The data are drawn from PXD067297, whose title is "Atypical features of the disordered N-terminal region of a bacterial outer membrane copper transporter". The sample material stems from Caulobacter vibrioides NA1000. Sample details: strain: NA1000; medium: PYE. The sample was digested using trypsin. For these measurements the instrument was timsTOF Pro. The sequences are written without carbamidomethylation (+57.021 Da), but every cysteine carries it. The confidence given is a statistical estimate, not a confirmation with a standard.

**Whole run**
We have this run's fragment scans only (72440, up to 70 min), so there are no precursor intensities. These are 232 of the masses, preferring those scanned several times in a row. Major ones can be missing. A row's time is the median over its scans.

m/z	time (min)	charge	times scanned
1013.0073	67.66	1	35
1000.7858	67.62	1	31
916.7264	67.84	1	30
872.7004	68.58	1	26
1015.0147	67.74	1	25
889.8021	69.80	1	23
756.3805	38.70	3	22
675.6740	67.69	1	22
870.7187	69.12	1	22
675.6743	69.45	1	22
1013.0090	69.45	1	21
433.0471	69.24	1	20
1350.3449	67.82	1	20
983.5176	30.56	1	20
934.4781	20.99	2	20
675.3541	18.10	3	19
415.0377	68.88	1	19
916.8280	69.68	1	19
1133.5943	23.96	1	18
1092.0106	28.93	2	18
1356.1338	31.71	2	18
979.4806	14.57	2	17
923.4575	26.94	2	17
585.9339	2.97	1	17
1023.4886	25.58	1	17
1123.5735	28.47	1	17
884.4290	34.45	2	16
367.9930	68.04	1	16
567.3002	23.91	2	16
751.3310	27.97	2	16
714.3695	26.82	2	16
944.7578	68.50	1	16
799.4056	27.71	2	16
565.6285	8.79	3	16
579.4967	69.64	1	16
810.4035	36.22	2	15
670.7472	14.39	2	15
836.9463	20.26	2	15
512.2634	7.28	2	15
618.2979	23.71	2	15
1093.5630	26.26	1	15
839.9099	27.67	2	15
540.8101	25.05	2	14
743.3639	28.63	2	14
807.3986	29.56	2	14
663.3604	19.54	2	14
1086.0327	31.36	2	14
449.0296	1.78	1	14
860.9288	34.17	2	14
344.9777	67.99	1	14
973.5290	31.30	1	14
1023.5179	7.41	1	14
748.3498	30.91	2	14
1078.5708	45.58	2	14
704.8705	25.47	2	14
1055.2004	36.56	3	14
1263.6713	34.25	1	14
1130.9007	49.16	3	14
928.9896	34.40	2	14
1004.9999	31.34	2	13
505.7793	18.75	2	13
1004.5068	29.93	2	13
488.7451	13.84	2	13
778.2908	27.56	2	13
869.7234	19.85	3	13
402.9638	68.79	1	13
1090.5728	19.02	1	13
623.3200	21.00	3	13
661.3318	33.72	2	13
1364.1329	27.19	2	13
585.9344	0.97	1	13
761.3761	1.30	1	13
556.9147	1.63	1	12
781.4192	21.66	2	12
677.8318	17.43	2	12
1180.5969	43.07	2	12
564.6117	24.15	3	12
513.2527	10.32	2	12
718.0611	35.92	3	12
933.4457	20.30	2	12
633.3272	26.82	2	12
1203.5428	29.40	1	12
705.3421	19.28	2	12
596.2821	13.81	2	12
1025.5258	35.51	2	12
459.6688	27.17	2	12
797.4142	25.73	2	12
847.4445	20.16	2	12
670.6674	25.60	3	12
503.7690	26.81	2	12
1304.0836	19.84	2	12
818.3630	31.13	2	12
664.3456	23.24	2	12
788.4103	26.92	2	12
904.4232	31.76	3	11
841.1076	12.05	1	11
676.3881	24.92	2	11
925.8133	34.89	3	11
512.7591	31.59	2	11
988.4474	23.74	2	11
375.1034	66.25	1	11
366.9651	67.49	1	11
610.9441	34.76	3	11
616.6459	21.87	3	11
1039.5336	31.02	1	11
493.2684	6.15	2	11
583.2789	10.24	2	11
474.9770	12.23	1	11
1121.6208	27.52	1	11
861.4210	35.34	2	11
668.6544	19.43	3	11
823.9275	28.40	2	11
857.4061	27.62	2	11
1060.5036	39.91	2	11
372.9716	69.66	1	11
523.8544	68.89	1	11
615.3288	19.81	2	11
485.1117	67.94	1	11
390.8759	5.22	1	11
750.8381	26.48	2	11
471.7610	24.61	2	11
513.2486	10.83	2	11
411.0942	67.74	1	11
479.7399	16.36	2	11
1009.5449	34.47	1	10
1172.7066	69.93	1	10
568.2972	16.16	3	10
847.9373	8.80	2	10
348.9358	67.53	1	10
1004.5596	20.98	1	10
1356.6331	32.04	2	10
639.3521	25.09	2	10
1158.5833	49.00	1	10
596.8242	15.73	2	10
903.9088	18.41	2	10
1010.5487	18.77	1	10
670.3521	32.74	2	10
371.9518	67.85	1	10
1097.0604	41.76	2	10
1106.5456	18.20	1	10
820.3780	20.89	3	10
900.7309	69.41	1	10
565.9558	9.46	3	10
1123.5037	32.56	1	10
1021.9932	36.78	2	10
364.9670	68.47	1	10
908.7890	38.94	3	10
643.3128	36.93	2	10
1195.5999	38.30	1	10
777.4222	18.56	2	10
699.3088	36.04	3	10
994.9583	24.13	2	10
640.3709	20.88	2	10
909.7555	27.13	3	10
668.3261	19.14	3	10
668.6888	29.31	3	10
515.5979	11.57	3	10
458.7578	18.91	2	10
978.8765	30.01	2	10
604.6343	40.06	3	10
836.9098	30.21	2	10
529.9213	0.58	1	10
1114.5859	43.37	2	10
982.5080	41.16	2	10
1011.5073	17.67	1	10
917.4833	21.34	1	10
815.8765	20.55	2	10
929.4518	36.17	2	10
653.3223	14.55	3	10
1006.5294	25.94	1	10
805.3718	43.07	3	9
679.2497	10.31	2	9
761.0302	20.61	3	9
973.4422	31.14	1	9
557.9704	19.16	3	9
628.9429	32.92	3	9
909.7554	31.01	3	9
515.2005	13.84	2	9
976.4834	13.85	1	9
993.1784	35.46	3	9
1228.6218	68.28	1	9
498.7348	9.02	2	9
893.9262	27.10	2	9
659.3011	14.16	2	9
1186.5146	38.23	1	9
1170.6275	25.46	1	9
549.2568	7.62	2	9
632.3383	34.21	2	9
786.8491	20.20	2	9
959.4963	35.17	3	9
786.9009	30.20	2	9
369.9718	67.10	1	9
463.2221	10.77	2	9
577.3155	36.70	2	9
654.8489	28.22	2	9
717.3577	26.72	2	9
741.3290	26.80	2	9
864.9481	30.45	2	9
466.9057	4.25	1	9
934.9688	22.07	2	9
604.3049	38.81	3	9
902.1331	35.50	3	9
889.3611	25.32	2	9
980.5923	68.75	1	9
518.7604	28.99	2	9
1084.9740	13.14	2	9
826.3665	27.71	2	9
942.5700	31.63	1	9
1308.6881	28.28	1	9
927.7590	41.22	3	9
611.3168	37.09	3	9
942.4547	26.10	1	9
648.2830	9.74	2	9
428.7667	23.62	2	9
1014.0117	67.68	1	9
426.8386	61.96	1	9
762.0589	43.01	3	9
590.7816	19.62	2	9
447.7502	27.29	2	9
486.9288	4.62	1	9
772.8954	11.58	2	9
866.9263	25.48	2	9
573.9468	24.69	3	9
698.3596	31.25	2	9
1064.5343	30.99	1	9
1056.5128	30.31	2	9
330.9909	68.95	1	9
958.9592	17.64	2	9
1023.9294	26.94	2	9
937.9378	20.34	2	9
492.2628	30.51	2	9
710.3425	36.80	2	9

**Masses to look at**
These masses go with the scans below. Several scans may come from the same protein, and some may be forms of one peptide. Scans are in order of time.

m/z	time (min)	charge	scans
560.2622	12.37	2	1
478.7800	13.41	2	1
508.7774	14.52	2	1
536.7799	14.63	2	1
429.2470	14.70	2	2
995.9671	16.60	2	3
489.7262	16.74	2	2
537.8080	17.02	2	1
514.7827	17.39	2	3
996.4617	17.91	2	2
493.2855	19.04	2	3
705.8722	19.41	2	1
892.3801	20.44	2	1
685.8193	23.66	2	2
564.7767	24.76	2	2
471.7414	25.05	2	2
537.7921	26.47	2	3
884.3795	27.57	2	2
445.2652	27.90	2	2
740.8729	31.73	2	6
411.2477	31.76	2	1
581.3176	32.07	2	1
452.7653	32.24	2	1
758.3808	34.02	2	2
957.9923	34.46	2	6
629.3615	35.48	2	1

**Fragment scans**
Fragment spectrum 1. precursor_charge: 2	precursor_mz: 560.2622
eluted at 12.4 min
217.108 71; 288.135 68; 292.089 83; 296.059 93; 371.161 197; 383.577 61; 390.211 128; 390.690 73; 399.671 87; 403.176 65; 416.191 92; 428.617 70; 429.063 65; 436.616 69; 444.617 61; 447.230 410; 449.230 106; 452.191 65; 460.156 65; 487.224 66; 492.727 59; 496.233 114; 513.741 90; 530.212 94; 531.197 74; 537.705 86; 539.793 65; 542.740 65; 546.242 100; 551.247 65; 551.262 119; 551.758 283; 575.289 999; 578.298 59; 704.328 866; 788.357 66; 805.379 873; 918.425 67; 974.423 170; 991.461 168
Marked peaks:
mz,ion
390.211,y4
447.230,y5
575.289,y6
704.328,y7
805.379,y8
991.461,y9
496.233,y9^2+
416.191,b4
788.357,y8-17
974.423,y9-17
487.224,y9-18^2+
551.262,prec-18^2+
288.135,int(WT)
Peptide matches: {"GAWTEQGGSAR": "99%"}
Source protein: Translocation and assembly module TamB C-terminal domain-containing protein (CCNA_01676, A0A0H3C8I6)

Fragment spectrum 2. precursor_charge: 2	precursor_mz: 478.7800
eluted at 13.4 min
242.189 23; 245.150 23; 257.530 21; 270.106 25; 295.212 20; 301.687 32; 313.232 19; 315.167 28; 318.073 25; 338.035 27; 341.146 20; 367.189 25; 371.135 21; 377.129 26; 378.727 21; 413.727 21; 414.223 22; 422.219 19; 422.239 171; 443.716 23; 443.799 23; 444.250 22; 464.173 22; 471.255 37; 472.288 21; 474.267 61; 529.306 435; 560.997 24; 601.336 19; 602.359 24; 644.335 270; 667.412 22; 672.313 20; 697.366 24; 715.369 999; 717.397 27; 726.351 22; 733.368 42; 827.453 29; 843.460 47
Marked peaks:
mz,ion
472.288,y4
529.306,y5
644.335,y6
715.369,y7
843.460,y8
422.239,y8^2+
242.189,b2
697.366,y7-18
413.727,y8-17^2+
295.212,b3-18
270.106,int(DGP)
315.167,int(KAD)
341.146,int(ADGP)
Peptide matches: {"IKADGPLSR": "99%"}
Source protein: Translocation and assembly module TamB C-terminal domain-containing protein (CCNA_01676, A0A0H3C8I6)

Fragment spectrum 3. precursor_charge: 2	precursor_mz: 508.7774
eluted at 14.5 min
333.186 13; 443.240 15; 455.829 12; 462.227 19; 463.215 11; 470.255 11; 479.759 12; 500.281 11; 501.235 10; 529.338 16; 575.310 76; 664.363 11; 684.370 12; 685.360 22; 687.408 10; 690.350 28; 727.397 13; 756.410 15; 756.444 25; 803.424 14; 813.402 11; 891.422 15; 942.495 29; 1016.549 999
Marked peaks:
mz,ion
333.186,y3
462.227,y4
575.310,y5
690.350,y6
803.424,y7
684.370,b6
942.495,y8-17
1016.549,prec
Peptide matches: {"GRIDLEASR": "90%"}
Source protein: Translocation and assembly module TamB C-terminal domain-containing protein (CCNA_01676, A0A0H3C8I6)

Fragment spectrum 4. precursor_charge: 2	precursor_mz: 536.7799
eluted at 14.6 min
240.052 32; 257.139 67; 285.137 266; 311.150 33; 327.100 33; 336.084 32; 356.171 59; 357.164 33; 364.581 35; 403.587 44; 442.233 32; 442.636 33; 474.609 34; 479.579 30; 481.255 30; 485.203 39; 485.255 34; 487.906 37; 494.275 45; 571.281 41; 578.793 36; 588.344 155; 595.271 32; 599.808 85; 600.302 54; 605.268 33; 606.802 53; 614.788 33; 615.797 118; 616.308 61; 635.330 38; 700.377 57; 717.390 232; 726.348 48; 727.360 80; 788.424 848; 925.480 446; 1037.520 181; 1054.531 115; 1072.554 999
Marked peaks:
mz,ion
588.344,y5
717.390,y6
788.424,y7
925.480,y8
285.137,b2
356.171,b3
726.348,b6
595.271,b5-18
257.139,a2
1072.554,prec
Peptide matches: {"FHAEQITAR": "99%"}
Source protein: Translocation and assembly module TamB C-terminal domain-containing protein (CCNA_01676, A0A0H3C8I6)

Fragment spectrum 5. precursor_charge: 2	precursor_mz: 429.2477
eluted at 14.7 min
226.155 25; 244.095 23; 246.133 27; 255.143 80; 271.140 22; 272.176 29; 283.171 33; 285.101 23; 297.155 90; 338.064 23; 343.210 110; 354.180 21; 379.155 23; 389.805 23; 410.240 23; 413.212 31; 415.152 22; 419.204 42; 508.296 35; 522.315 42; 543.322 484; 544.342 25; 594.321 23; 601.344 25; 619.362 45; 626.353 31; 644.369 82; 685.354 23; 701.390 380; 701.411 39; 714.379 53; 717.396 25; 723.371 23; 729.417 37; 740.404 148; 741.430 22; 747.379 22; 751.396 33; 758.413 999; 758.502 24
Marked peaks:
mz,ion
343.210,y3
543.322,y5
644.369,y6
701.390,y7
758.413,y8
255.143,y2-17
413.212,y4-17
626.353,y6-18
740.404,y8-18
297.155,b4-18
410.240,b5-18
Peptide matches: {"VGGTLSAPR": "99%"}
Source protein: Translocation and assembly module TamB C-terminal domain-containing protein (CCNA_01676, A0A0H3C8I6)

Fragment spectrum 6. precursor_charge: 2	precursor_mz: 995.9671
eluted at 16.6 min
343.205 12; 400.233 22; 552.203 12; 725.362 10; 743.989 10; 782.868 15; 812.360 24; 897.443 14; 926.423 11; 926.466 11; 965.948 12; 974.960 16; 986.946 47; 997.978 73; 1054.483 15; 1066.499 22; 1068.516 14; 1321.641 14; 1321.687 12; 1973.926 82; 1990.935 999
Marked peaks:
mz,ion
343.205,y3
400.233,y4
1066.499,y10
1321.641,y13
725.362,y15^2+
782.868,y16^2+
812.360,b10
986.946,prec-18^2+
1990.935,prec
Peptide matches: {"GPNGTDGAAALQADSQHGPAR": "90%"}
Source protein: Translocation and assembly module TamB C-terminal domain-containing protein (CCNA_01676, A0A0H3C8I6)

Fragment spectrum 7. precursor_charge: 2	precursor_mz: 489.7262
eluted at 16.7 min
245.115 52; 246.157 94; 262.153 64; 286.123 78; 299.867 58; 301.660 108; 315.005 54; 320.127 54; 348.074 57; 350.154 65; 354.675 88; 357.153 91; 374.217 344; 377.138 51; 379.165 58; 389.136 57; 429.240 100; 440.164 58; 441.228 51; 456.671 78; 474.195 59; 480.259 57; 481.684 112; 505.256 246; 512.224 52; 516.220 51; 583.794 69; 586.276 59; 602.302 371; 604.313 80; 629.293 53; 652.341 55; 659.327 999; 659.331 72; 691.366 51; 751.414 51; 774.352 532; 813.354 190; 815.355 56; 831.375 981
Marked peaks:
mz,ion
246.157,y2
374.217,y3
505.256,y4
602.302,y5
301.660,y5^2+
659.331,y6
774.352,y7
831.375,y8
320.127,b3
377.138,b4
474.195,b5
379.165,y7-17^2+
813.354,y8-18
286.123,int(GPM)
Peptide matches: {"FGDGPMQAR": "99%"}
Source protein: Translocation and assembly module TamB C-terminal domain-containing protein (CCNA_01676, A0A0H3C8I6)

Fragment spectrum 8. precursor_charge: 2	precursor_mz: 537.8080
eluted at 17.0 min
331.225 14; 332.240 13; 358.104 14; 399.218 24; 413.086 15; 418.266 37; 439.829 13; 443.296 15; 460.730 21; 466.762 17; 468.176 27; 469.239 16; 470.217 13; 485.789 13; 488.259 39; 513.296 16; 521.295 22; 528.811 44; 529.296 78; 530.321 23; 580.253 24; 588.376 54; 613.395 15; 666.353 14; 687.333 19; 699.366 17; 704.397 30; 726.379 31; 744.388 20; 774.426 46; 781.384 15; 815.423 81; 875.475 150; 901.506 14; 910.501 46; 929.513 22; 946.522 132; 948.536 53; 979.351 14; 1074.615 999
Marked peaks:
mz,ion
418.266,y4
588.376,y6
774.426,y8
875.475,y9
946.522,y10
744.388,b8
815.423,b9
469.239,b5-18
470.217,b5-17
726.379,b8-18
399.218,b9-18^2+
910.501,b10-18
528.811,prec-18^2+
529.296,prec-17^2+
1074.615,prec
Peptide matches: {"KATADGLSALK": "99%"}
Source protein: Translocation and assembly module TamB C-terminal domain-containing protein (CCNA_01676, A0A0H3C8I6)

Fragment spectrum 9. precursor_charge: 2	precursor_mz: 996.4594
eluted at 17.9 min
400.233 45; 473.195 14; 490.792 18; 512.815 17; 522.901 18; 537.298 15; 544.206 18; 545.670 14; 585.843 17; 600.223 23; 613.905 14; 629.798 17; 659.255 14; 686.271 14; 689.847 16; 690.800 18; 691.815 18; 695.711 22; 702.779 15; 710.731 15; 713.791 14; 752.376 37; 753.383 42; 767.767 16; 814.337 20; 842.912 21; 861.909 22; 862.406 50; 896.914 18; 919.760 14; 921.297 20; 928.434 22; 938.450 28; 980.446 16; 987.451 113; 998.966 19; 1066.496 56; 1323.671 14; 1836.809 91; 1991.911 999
Marked peaks:
mz,ion
400.233,y4
752.376,y7
938.450,y9
1066.496,y10
861.909,y18^2+
600.223,b7
987.451,prec-18^2+
1991.911,prec
Peptide matches: {"GPN[Deamidated]GTDGAAALQADSQHGPAR": "80%"}
Source protein: Translocation and assembly module TamB C-terminal domain-containing protein (CCNA_01676, A0A0H3C8I6), if the peptide is right

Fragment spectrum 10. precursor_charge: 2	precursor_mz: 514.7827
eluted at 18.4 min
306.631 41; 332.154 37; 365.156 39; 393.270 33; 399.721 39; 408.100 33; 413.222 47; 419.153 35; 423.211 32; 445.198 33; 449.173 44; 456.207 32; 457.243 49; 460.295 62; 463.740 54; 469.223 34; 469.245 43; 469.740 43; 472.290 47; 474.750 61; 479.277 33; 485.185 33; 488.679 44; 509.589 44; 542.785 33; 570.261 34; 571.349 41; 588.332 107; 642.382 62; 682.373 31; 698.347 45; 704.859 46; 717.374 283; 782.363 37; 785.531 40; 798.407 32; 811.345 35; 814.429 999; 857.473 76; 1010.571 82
Marked peaks:
mz,ion
588.332,y5
717.374,y6
814.429,y7
Peptide matches: {"LTPEEIQAK": "90%"}
Source protein: Uncharacterized protein (CCNA_00687, A0A0H3C5C6)

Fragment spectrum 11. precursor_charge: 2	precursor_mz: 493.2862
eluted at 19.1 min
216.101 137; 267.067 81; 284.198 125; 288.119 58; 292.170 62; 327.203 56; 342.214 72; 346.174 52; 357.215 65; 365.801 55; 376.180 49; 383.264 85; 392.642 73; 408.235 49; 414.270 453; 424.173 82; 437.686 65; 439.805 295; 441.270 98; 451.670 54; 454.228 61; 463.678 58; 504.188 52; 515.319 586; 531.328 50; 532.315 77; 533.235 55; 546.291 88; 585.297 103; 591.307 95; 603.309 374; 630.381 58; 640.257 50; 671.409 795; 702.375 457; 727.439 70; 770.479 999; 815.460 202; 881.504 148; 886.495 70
Marked peaks:
mz,ion
546.291,y6
603.309,y7
702.375,y8
815.460,y9
408.235,y9^2+
886.495,y10
284.198,b3
383.264,b4
585.297,y7-18
Peptide matches: {"VALVGPTGSGK": "99%"}
Source protein: Multidrug resistance ABC transporter, ATP-binding and permease components (CCNA_03533, A0A0H3CF72)

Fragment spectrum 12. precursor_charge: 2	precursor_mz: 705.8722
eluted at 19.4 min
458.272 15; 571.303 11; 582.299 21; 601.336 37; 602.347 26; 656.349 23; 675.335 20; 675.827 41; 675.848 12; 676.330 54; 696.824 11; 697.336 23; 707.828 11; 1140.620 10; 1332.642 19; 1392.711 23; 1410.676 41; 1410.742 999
Marked peaks:
mz,ion
601.336,y5
1140.620,y10
582.299,b5
1410.742,prec
Peptide matches: {"NRPVDLDQGLQR": "90%"}
Source protein: Translocation and assembly module TamB C-terminal domain-containing protein (CCNA_01676, A0A0H3C8I6)

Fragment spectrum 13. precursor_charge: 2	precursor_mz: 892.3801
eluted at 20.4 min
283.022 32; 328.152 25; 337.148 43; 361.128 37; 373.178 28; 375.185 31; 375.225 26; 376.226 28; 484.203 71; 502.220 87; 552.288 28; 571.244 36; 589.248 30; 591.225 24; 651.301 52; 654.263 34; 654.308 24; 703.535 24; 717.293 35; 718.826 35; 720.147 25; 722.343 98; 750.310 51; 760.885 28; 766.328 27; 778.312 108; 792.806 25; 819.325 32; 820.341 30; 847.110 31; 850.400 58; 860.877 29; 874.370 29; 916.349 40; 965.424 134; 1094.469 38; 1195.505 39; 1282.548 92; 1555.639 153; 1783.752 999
Marked peaks:
mz,ion
375.225,y3
651.301,y5
722.343,y6
850.400,y7
965.424,y8
1094.469,y9
1195.505,y10
1282.548,y11
1555.639,y14
778.312,y14^2+
373.178,b4
502.220,b5
589.248,b6
819.325,b8
484.203,b5-18
571.244,b6-18
916.349,b9-18
1783.752,prec
Peptide matches: {"DIGSESTEDQAM[Oxidation]EDIK": "99%"}
Source protein: Alpha-S1-casein (CSN1S1, P02662, Bos taurus), a common contaminant

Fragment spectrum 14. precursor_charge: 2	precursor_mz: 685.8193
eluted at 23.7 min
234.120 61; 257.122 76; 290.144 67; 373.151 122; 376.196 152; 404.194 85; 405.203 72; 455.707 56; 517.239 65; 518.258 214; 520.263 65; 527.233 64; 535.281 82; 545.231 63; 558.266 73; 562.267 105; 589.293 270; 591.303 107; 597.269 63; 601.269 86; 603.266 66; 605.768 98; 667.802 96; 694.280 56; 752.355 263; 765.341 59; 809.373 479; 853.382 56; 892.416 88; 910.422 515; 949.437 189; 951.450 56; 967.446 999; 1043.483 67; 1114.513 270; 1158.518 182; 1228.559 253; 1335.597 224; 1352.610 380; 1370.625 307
Marked peaks:
mz,ion
290.144,y2
518.258,y4
589.293,y5
752.355,y6
809.373,y7
910.422,y8
967.446,y9
1114.513,y10
1228.559,y11
257.122,b3
404.194,b4
562.267,b6
853.382,b9
892.416,y8-18
949.437,y9-18
605.768,y11-18^2+
545.231,b6-17
601.269,b7-18
376.196,a4
1370.625,prec
Peptide matches: {"AANFGTGYAEVDR": "99%"}
Source protein: Translocation and assembly module TamB C-terminal domain-containing protein (CCNA_01676, A0A0H3C8I6)

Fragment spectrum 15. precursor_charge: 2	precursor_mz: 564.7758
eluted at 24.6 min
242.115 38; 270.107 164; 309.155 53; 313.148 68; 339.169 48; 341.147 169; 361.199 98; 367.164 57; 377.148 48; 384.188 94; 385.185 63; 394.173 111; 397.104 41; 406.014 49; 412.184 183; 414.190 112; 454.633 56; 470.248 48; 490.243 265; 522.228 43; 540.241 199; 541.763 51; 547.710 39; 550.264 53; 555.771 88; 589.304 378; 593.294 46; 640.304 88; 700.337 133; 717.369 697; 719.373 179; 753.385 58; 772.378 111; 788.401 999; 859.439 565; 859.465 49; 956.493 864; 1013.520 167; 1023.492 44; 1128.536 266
Marked peaks:
mz,ion
361.199,y2
490.243,y3
589.304,y4
717.369,y5
788.401,y6
859.439,y7
956.493,y8
1013.520,y9
270.107,b3
341.147,b4
412.184,b5
540.241,b6
700.337,y5-17
394.173,b5-18
522.228,b6-18
242.115,a3
384.188,a5
555.771,prec-18^2+
Peptide matches: {"DGPAAQVEWR": "99%"}
Source protein: Translocation and assembly module TamB C-terminal domain-containing protein (CCNA_01676, A0A0H3C8I6)

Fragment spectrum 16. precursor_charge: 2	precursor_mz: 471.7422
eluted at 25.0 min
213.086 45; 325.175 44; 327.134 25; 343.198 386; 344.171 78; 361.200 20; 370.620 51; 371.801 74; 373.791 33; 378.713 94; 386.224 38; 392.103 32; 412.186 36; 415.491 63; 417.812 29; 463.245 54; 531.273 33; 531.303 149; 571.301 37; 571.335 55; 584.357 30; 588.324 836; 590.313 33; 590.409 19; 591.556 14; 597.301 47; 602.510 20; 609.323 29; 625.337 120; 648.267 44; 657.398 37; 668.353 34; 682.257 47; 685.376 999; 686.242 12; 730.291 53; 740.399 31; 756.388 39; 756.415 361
Marked peaks:
mz,ion
361.200,y2
531.303,y4
588.324,y5
685.376,y6
343.198,y6^2+
756.415,y7
378.713,y7^2+
412.186,b5
344.171,y2-17
571.301,y5-17
668.353,y6-17
Peptide matches: {"GEAPGGLWR": "99%"}
Source protein: Translocation and assembly module TamB C-terminal domain-containing protein (CCNA_01676, A0A0H3C8I6)

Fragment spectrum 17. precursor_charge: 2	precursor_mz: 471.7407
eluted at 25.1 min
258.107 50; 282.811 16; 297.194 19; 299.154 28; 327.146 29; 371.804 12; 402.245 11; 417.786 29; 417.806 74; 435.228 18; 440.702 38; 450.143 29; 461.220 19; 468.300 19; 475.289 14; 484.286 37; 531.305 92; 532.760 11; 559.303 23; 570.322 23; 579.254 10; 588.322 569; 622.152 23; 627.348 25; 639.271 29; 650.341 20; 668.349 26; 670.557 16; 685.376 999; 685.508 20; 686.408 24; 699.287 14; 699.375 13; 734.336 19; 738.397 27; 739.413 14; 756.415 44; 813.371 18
Same precursor as scan 16 and at about the same time. Recurring here: that scan's y4, y5, y6 and y7.
Marked peaks:
mz,ion
531.305,y4
588.322,y5
685.376,y6
756.415,y7
258.107,b3
668.349,y6-17
Peptide matches: {"GEAPGGLWR": "98%"}
Source protein: Translocation and assembly module TamB C-terminal domain-containing protein (CCNA_01676, A0A0H3C8I6)

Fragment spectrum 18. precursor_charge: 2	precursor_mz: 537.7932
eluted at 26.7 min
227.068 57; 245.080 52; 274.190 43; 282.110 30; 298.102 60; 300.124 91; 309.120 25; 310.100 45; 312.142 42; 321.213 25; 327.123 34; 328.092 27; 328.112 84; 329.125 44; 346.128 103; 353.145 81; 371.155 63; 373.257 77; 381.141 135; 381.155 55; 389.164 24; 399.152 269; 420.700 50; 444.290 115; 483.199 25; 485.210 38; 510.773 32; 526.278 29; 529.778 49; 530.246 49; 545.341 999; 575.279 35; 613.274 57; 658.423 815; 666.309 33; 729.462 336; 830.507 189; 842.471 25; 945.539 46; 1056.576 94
Marked peaks:
mz,ion
274.190,y2
373.257,y3
444.290,y4
545.341,y5
658.423,y6
729.462,y7
830.507,y8
945.539,y9
245.080,b2
346.128,b3
530.246,b5
227.068,b2-18
328.112,b3-18
399.152,b4-18
613.274,b6-18
Peptide matches: {"EDTALTAVVR": "99%"}
Source protein: Translocation and assembly module TamB C-terminal domain-containing protein (CCNA_01676, A0A0H3C8I6)

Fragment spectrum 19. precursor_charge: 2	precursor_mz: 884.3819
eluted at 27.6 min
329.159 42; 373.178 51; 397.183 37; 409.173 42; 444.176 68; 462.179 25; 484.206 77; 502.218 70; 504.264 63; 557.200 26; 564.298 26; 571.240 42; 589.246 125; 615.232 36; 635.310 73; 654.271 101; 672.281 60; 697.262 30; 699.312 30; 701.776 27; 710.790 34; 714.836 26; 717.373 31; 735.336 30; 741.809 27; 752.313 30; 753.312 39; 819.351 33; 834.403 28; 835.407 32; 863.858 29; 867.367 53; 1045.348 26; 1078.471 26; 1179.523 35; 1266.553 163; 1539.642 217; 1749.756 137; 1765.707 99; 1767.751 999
Compared with scan 13, the neutral mass is about 16.00 Da lighter. Shared peaks include that scan's b4, b5 and b6. Moved by the same mass: that scan's y5 to 635.310, y7 to 834.403, y9 to 1078.471, y10 to 1179.523, y11 to 1266.553.
Marked peaks:
mz,ion
504.264,y4
635.310,y5
834.403,y7
1078.471,y9
1179.523,y10
1266.553,y11
741.809,y13^2+
1539.642,y14
373.178,b4
502.218,b5
589.246,b6
819.351,b8
484.206,b5-18
571.240,b6-18
672.281,b7-18
1767.751,prec
444.176,int(EDQA)
Peptide matches: {"DIGSESTEDQAMEDIK": "99%"}
Source protein: Alpha-S1-casein (CSN1S1, P02662, Bos taurus), a common contaminant

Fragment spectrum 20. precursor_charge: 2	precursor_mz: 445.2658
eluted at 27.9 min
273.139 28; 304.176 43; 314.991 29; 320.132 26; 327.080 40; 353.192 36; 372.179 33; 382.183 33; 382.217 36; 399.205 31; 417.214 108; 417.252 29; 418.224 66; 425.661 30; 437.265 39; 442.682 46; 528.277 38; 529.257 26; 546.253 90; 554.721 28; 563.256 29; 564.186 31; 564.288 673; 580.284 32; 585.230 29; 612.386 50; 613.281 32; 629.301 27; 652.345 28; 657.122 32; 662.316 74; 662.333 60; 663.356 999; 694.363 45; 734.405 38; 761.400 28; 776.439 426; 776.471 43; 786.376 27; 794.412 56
Marked peaks:
mz,ion
417.214,y4
564.288,y5
663.356,y6
776.439,y7
Peptide matches: {"ILVFQGGR": "98%"}
Source protein: Multidrug resistance ABC transporter, ATP-binding and permease components (CCNA_03533, A0A0H3CF72)

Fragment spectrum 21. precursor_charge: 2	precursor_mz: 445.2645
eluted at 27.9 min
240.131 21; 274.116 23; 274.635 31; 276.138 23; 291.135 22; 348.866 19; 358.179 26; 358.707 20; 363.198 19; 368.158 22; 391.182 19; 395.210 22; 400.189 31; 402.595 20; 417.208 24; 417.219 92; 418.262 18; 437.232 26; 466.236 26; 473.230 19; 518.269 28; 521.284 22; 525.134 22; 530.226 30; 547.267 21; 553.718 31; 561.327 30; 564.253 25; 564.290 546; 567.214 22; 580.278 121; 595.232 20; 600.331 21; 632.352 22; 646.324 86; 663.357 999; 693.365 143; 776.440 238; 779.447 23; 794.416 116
Same precursor as scan 20 and at about the same time. The peaks in common include scan 20's y4, y5, y6 and y7.
Marked peaks:
mz,ion
417.219,y4
564.290,y5
663.357,y6
776.440,y7
400.189,y4-17
547.267,y5-17
646.324,y6-17
Peptide matches: {"ILVFQGGR": "99%"}
Source protein: Multidrug resistance ABC transporter, ATP-binding and permease components (CCNA_03533, A0A0H3CF72)

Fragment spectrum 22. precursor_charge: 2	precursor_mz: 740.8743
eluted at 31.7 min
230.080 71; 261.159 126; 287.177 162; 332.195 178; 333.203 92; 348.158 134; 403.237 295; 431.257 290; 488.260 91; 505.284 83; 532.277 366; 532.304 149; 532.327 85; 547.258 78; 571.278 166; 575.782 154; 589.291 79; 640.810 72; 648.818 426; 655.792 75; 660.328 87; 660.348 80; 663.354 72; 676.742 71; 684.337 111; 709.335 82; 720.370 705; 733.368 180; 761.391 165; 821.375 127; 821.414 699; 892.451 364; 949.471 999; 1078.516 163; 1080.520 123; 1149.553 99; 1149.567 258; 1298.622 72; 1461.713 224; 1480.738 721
Marked peaks:
mz,ion
261.159,y3
431.257,y5
532.304,y6
663.354,y7
720.370,y8
821.414,y9
892.451,y10
949.471,y11
1078.516,y12
1149.553,y13
648.818,y14^2+
684.337,y15^2+
332.195,b3
403.237,b4
532.277,b5
589.291,b6
660.328,b7
761.391,b8
1149.567,b12
571.278,b6-18
1480.738,prec
Peptide matches: {"LAFAEGATGMTVAGGK": "99%"}
Source protein: Translocation and assembly module TamB C-terminal domain-containing protein (CCNA_01676, A0A0H3C8I6)

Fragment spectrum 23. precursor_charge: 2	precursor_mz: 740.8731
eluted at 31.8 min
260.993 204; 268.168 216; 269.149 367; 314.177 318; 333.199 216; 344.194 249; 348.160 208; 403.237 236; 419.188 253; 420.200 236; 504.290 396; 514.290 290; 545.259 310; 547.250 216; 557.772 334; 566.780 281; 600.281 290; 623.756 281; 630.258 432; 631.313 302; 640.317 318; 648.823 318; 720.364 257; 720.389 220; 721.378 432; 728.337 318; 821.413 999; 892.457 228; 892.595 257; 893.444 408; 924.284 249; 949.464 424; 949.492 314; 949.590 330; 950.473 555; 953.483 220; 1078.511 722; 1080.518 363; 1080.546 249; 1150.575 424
Same precursor as scan 22 and at about the same time. The peaks in common include scan 22's b4, y8, y9, y10, y12 and y14^2+.
Marked peaks:
mz,ion
720.364,y8
821.413,y9
892.457,y10
1078.511,y12
648.823,y14^2+
403.237,b4
949.464,b10
514.290,y6-18
566.780,y13-17^2+
Peptide matches: {"LAFAEGATGMTVAGGK": "90%"}
Source protein: Translocation and assembly module TamB C-terminal domain-containing protein (CCNA_01676, A0A0H3C8I6)

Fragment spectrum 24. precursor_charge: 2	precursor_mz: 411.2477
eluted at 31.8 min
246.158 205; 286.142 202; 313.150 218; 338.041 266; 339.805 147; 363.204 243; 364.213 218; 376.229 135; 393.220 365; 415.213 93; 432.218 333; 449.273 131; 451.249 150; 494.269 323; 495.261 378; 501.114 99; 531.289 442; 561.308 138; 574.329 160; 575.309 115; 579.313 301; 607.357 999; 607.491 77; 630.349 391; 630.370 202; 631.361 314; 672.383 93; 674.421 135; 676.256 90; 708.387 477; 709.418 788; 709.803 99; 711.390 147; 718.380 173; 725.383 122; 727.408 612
Marked peaks:
mz,ion
246.158,y2
393.220,y3
494.269,y4
607.357,y5
Peptide matches: {"LTLTFAR": "95%"}
Source protein: Translocation and assembly module TamB C-terminal domain-containing protein (CCNA_01676, A0A0H3C8I6)

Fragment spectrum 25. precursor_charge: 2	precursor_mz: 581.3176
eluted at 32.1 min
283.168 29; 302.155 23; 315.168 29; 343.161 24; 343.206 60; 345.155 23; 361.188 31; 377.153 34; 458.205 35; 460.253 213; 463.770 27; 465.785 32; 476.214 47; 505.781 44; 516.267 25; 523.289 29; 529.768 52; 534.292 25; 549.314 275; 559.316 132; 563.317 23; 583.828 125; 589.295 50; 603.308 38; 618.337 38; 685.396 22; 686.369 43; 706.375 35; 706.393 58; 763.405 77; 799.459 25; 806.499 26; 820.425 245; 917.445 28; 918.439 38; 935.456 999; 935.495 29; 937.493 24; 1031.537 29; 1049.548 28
Marked peaks:
mz,ion
361.188,y3
460.253,y4
559.316,y5
706.393,y6
763.405,y7
820.425,y8
935.456,y9
603.308,b6
917.445,y9-18
918.439,y9-17
516.267,y10-17^2+
343.161,int(IDGG)
Peptide matches: {"LIDGGFVVEGR": "99%"}
Source protein: Translocation and assembly module TamB C-terminal domain-containing protein (CCNA_01676, A0A0H3C8I6)

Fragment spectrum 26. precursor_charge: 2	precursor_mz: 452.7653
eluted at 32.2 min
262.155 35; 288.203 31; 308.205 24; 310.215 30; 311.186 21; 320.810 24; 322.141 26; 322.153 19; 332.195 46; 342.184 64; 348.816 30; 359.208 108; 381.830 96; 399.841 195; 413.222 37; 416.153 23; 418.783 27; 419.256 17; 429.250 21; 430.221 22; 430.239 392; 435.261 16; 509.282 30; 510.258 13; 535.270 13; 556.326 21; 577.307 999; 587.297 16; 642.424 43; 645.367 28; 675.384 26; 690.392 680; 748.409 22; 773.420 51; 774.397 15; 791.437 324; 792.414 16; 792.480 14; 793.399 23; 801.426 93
Marked peaks:
mz,ion
359.208,y3
430.239,y4
577.307,y5
690.392,y6
791.437,y7
773.420,y7-18
310.215,b3-18
332.195,int(LFA)
429.250,int(LFAP)
Peptide matches: {"LTLFAPSR": "99%"}
Source protein: Uncharacterized protein (CCNA_00687, A0A0H3C5C6)

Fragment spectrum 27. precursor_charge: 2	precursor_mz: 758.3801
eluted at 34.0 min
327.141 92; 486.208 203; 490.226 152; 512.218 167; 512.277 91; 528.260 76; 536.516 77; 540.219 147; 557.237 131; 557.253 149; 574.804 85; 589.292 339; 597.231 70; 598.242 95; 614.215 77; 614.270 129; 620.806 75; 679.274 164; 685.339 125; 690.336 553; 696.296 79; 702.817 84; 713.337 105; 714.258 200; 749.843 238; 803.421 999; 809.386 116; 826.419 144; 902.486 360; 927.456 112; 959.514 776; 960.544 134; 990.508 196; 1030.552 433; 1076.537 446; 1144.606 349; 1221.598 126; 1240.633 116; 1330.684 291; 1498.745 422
Marked peaks:
mz,ion
490.226,y4
589.292,y5
690.336,y6
803.421,y7
902.486,y8
959.514,y9
1030.552,y10
1144.606,y11
1330.684,y12
486.208,b4
557.253,b5
614.270,b6
713.337,b7
826.419,b8
927.456,b9
540.219,b5-17
597.231,b6-17
809.386,b8-17
685.339,a7
Peptide matches: {"ANWNAGVLTVDEAR": "99%"}
Source protein: Translocation and assembly module TamB C-terminal domain-containing protein (CCNA_01676, A0A0H3C8I6)

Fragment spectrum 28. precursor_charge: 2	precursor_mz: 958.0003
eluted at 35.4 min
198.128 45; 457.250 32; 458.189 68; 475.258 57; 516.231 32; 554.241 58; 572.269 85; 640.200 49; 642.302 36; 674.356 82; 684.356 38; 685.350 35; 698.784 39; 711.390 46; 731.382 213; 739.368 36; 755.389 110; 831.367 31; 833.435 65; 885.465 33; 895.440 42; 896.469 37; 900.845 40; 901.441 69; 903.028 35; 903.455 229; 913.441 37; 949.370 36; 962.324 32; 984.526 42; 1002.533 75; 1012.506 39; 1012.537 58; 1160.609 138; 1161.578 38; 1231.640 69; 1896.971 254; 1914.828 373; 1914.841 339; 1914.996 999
Marked peaks:
mz,ion
475.258,y4
674.356,y6
731.382,y7
903.455,y9
1002.533,y10
1160.609,y12
1231.640,y13
901.441,y18^2+
684.356,b6
755.389,b7
1012.537,b10
457.250,y4-18
885.465,y9-18
984.526,y10-18
554.241,b5-17
895.440,b9-18
1914.996,prec
458.189,int(IDND)
Peptide matches: {"LIDNDLASAVATGQASVNR": "90%"}
Source protein: Translocation and assembly module TamB C-terminal domain-containing protein (CCNA_01676, A0A0H3C8I6)

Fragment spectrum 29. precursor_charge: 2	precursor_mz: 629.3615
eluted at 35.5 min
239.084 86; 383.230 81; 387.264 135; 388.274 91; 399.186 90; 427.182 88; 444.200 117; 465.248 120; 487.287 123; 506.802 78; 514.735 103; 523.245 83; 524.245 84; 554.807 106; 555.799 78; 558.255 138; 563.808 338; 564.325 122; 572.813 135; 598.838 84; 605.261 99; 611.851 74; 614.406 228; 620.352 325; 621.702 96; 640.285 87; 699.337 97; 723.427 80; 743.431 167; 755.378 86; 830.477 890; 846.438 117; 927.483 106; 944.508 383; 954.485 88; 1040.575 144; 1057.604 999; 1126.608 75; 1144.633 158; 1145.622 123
Marked peaks:
mz,ion
387.264,y3
614.406,y5
743.431,y6
830.477,y7
944.508,y8
1057.604,y9
1144.633,y10
572.813,y10^2+
927.483,y8-17
1040.575,y9-17
1126.608,y10-18
563.808,y10-18^2+
620.352,prec-18^2+
Peptide matches: {"ISLNSENLVLR": "99%"}
Source protein: Translocation and assembly module TamB C-terminal domain-containing protein (CCNA_01676, A0A0H3C8I6)

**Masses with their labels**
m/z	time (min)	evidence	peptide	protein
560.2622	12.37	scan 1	GAWTEQGGSAR	Translocation and assembly module TamB C-terminal domain-containing protein (A0A0H3C8I6)
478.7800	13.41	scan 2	IKADGPLSR	Translocation and assembly module TamB C-terminal domain-containing protein (A0A0H3C8I6)
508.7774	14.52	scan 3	GRIDLEASR	Translocation and assembly module TamB C-terminal domain-containing protein (A0A0H3C8I6)
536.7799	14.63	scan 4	FHAEQITAR	Translocation and assembly module TamB C-terminal domain-containing protein (A0A0H3C8I6)
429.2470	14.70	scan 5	VGGTLSAPR	Translocation and assembly module TamB C-terminal domain-containing protein (A0A0H3C8I6)
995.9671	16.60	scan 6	GPNGTDGAAALQADSQHGPAR	Translocation and assembly module TamB C-terminal domain-containing protein (A0A0H3C8I6)
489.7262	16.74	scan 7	FGDGPMQAR	Translocation and assembly module TamB C-terminal domain-containing protein (A0A0H3C8I6)
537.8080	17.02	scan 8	KATADGLSALK	Translocation and assembly module TamB C-terminal domain-containing protein (A0A0H3C8I6)
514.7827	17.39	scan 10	LTPEEIQAK	Uncharacterized protein (A0A0H3C5C6)
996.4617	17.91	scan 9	GPN[Deamidated]GTDGAAALQADSQHGPAR (uncertain)	Translocation and assembly module TamB C-terminal domain-containing protein (A0A0H3C8I6), if the peptide is right
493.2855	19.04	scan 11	VALVGPTGSGK	Multidrug resistance ABC transporter, ATP-binding and permease components (A0A0H3CF72)
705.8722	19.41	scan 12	NRPVDLDQGLQR	Translocation and assembly module TamB C-terminal domain-containing protein (A0A0H3C8I6)
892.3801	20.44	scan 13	DIGSESTEDQAM[Oxidation]EDIK	CSN1S1 of Bos taurus, a contaminant
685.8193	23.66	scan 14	AANFGTGYAEVDR	Translocation and assembly module TamB C-terminal domain-containing protein (A0A0H3C8I6)
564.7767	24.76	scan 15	DGPAAQVEWR	Translocation and assembly module TamB C-terminal domain-containing protein (A0A0H3C8I6)
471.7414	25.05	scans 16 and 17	GEAPGGLWR	Translocation and assembly module TamB C-terminal domain-containing protein (A0A0H3C8I6)
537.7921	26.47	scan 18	EDTALTAVVR	Translocation and assembly module TamB C-terminal domain-containing protein (A0A0H3C8I6)
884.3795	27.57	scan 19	DIGSESTEDQAMEDIK	CSN1S1 of Bos taurus, a contaminant
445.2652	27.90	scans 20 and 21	ILVFQGGR	Multidrug resistance ABC transporter, ATP-binding and permease components (A0A0H3CF72)
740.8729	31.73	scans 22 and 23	LAFAEGATGMTVAGGK	Translocation and assembly module TamB C-terminal domain-containing protein (A0A0H3C8I6)
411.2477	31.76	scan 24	LTLTFAR	Translocation and assembly module TamB C-terminal domain-containing protein (A0A0H3C8I6)
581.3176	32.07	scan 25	LIDGGFVVEGR	Translocation and assembly module TamB C-terminal domain-containing protein (A0A0H3C8I6)
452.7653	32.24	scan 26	LTLFAPSR	Uncharacterized protein (A0A0H3C5C6)
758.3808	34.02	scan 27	ANWNAGVLTVDEAR	Translocation and assembly module TamB C-terminal domain-containing protein (A0A0H3C8I6)
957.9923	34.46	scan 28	LIDNDLASAVATGQASVNR	Translocation and assembly module TamB C-terminal domain-containing protein (A0A0H3C8I6)
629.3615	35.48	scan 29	ISLNSENLVLR	Translocation and assembly module TamB C-terminal domain-containing protein (A0A0H3C8I6)

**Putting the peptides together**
- Scans 1, 2, 3, 4, 5, 6, 7, 8, 12, 14, 15, 16, 17, 18, 22, 23, 24, 25, 27, 28 and 29: 19 peptides of Translocation and assembly module TamB C-terminal domain-containing protein (CCNA_01676, A0A0H3C8I6). These scans cover residues 106-114, 258-277, 298-319, 365-375, 512-524, 536-549, 598-606, 628-655, 750-758, 767-775, 814-822, 1069-1087, 1125-1136, 1225-1234, 1306-1321 and 1337-1346 of its 1373 residues. Scan 9 may belong here too.
- Scans 10 and 26: 2 peptides of Uncharacterized protein (CCNA_00687, A0A0H3C5C6). These scans cover residues 59-66 and 112-120 of its 123 residues.
- Scans 11, 20 and 21: 2 peptides of Multidrug resistance ABC transporter, ATP-binding and permease components (CCNA_03533, A0A0H3CF72). These scans cover residues 387-397 and 562-569 of its 597 residues.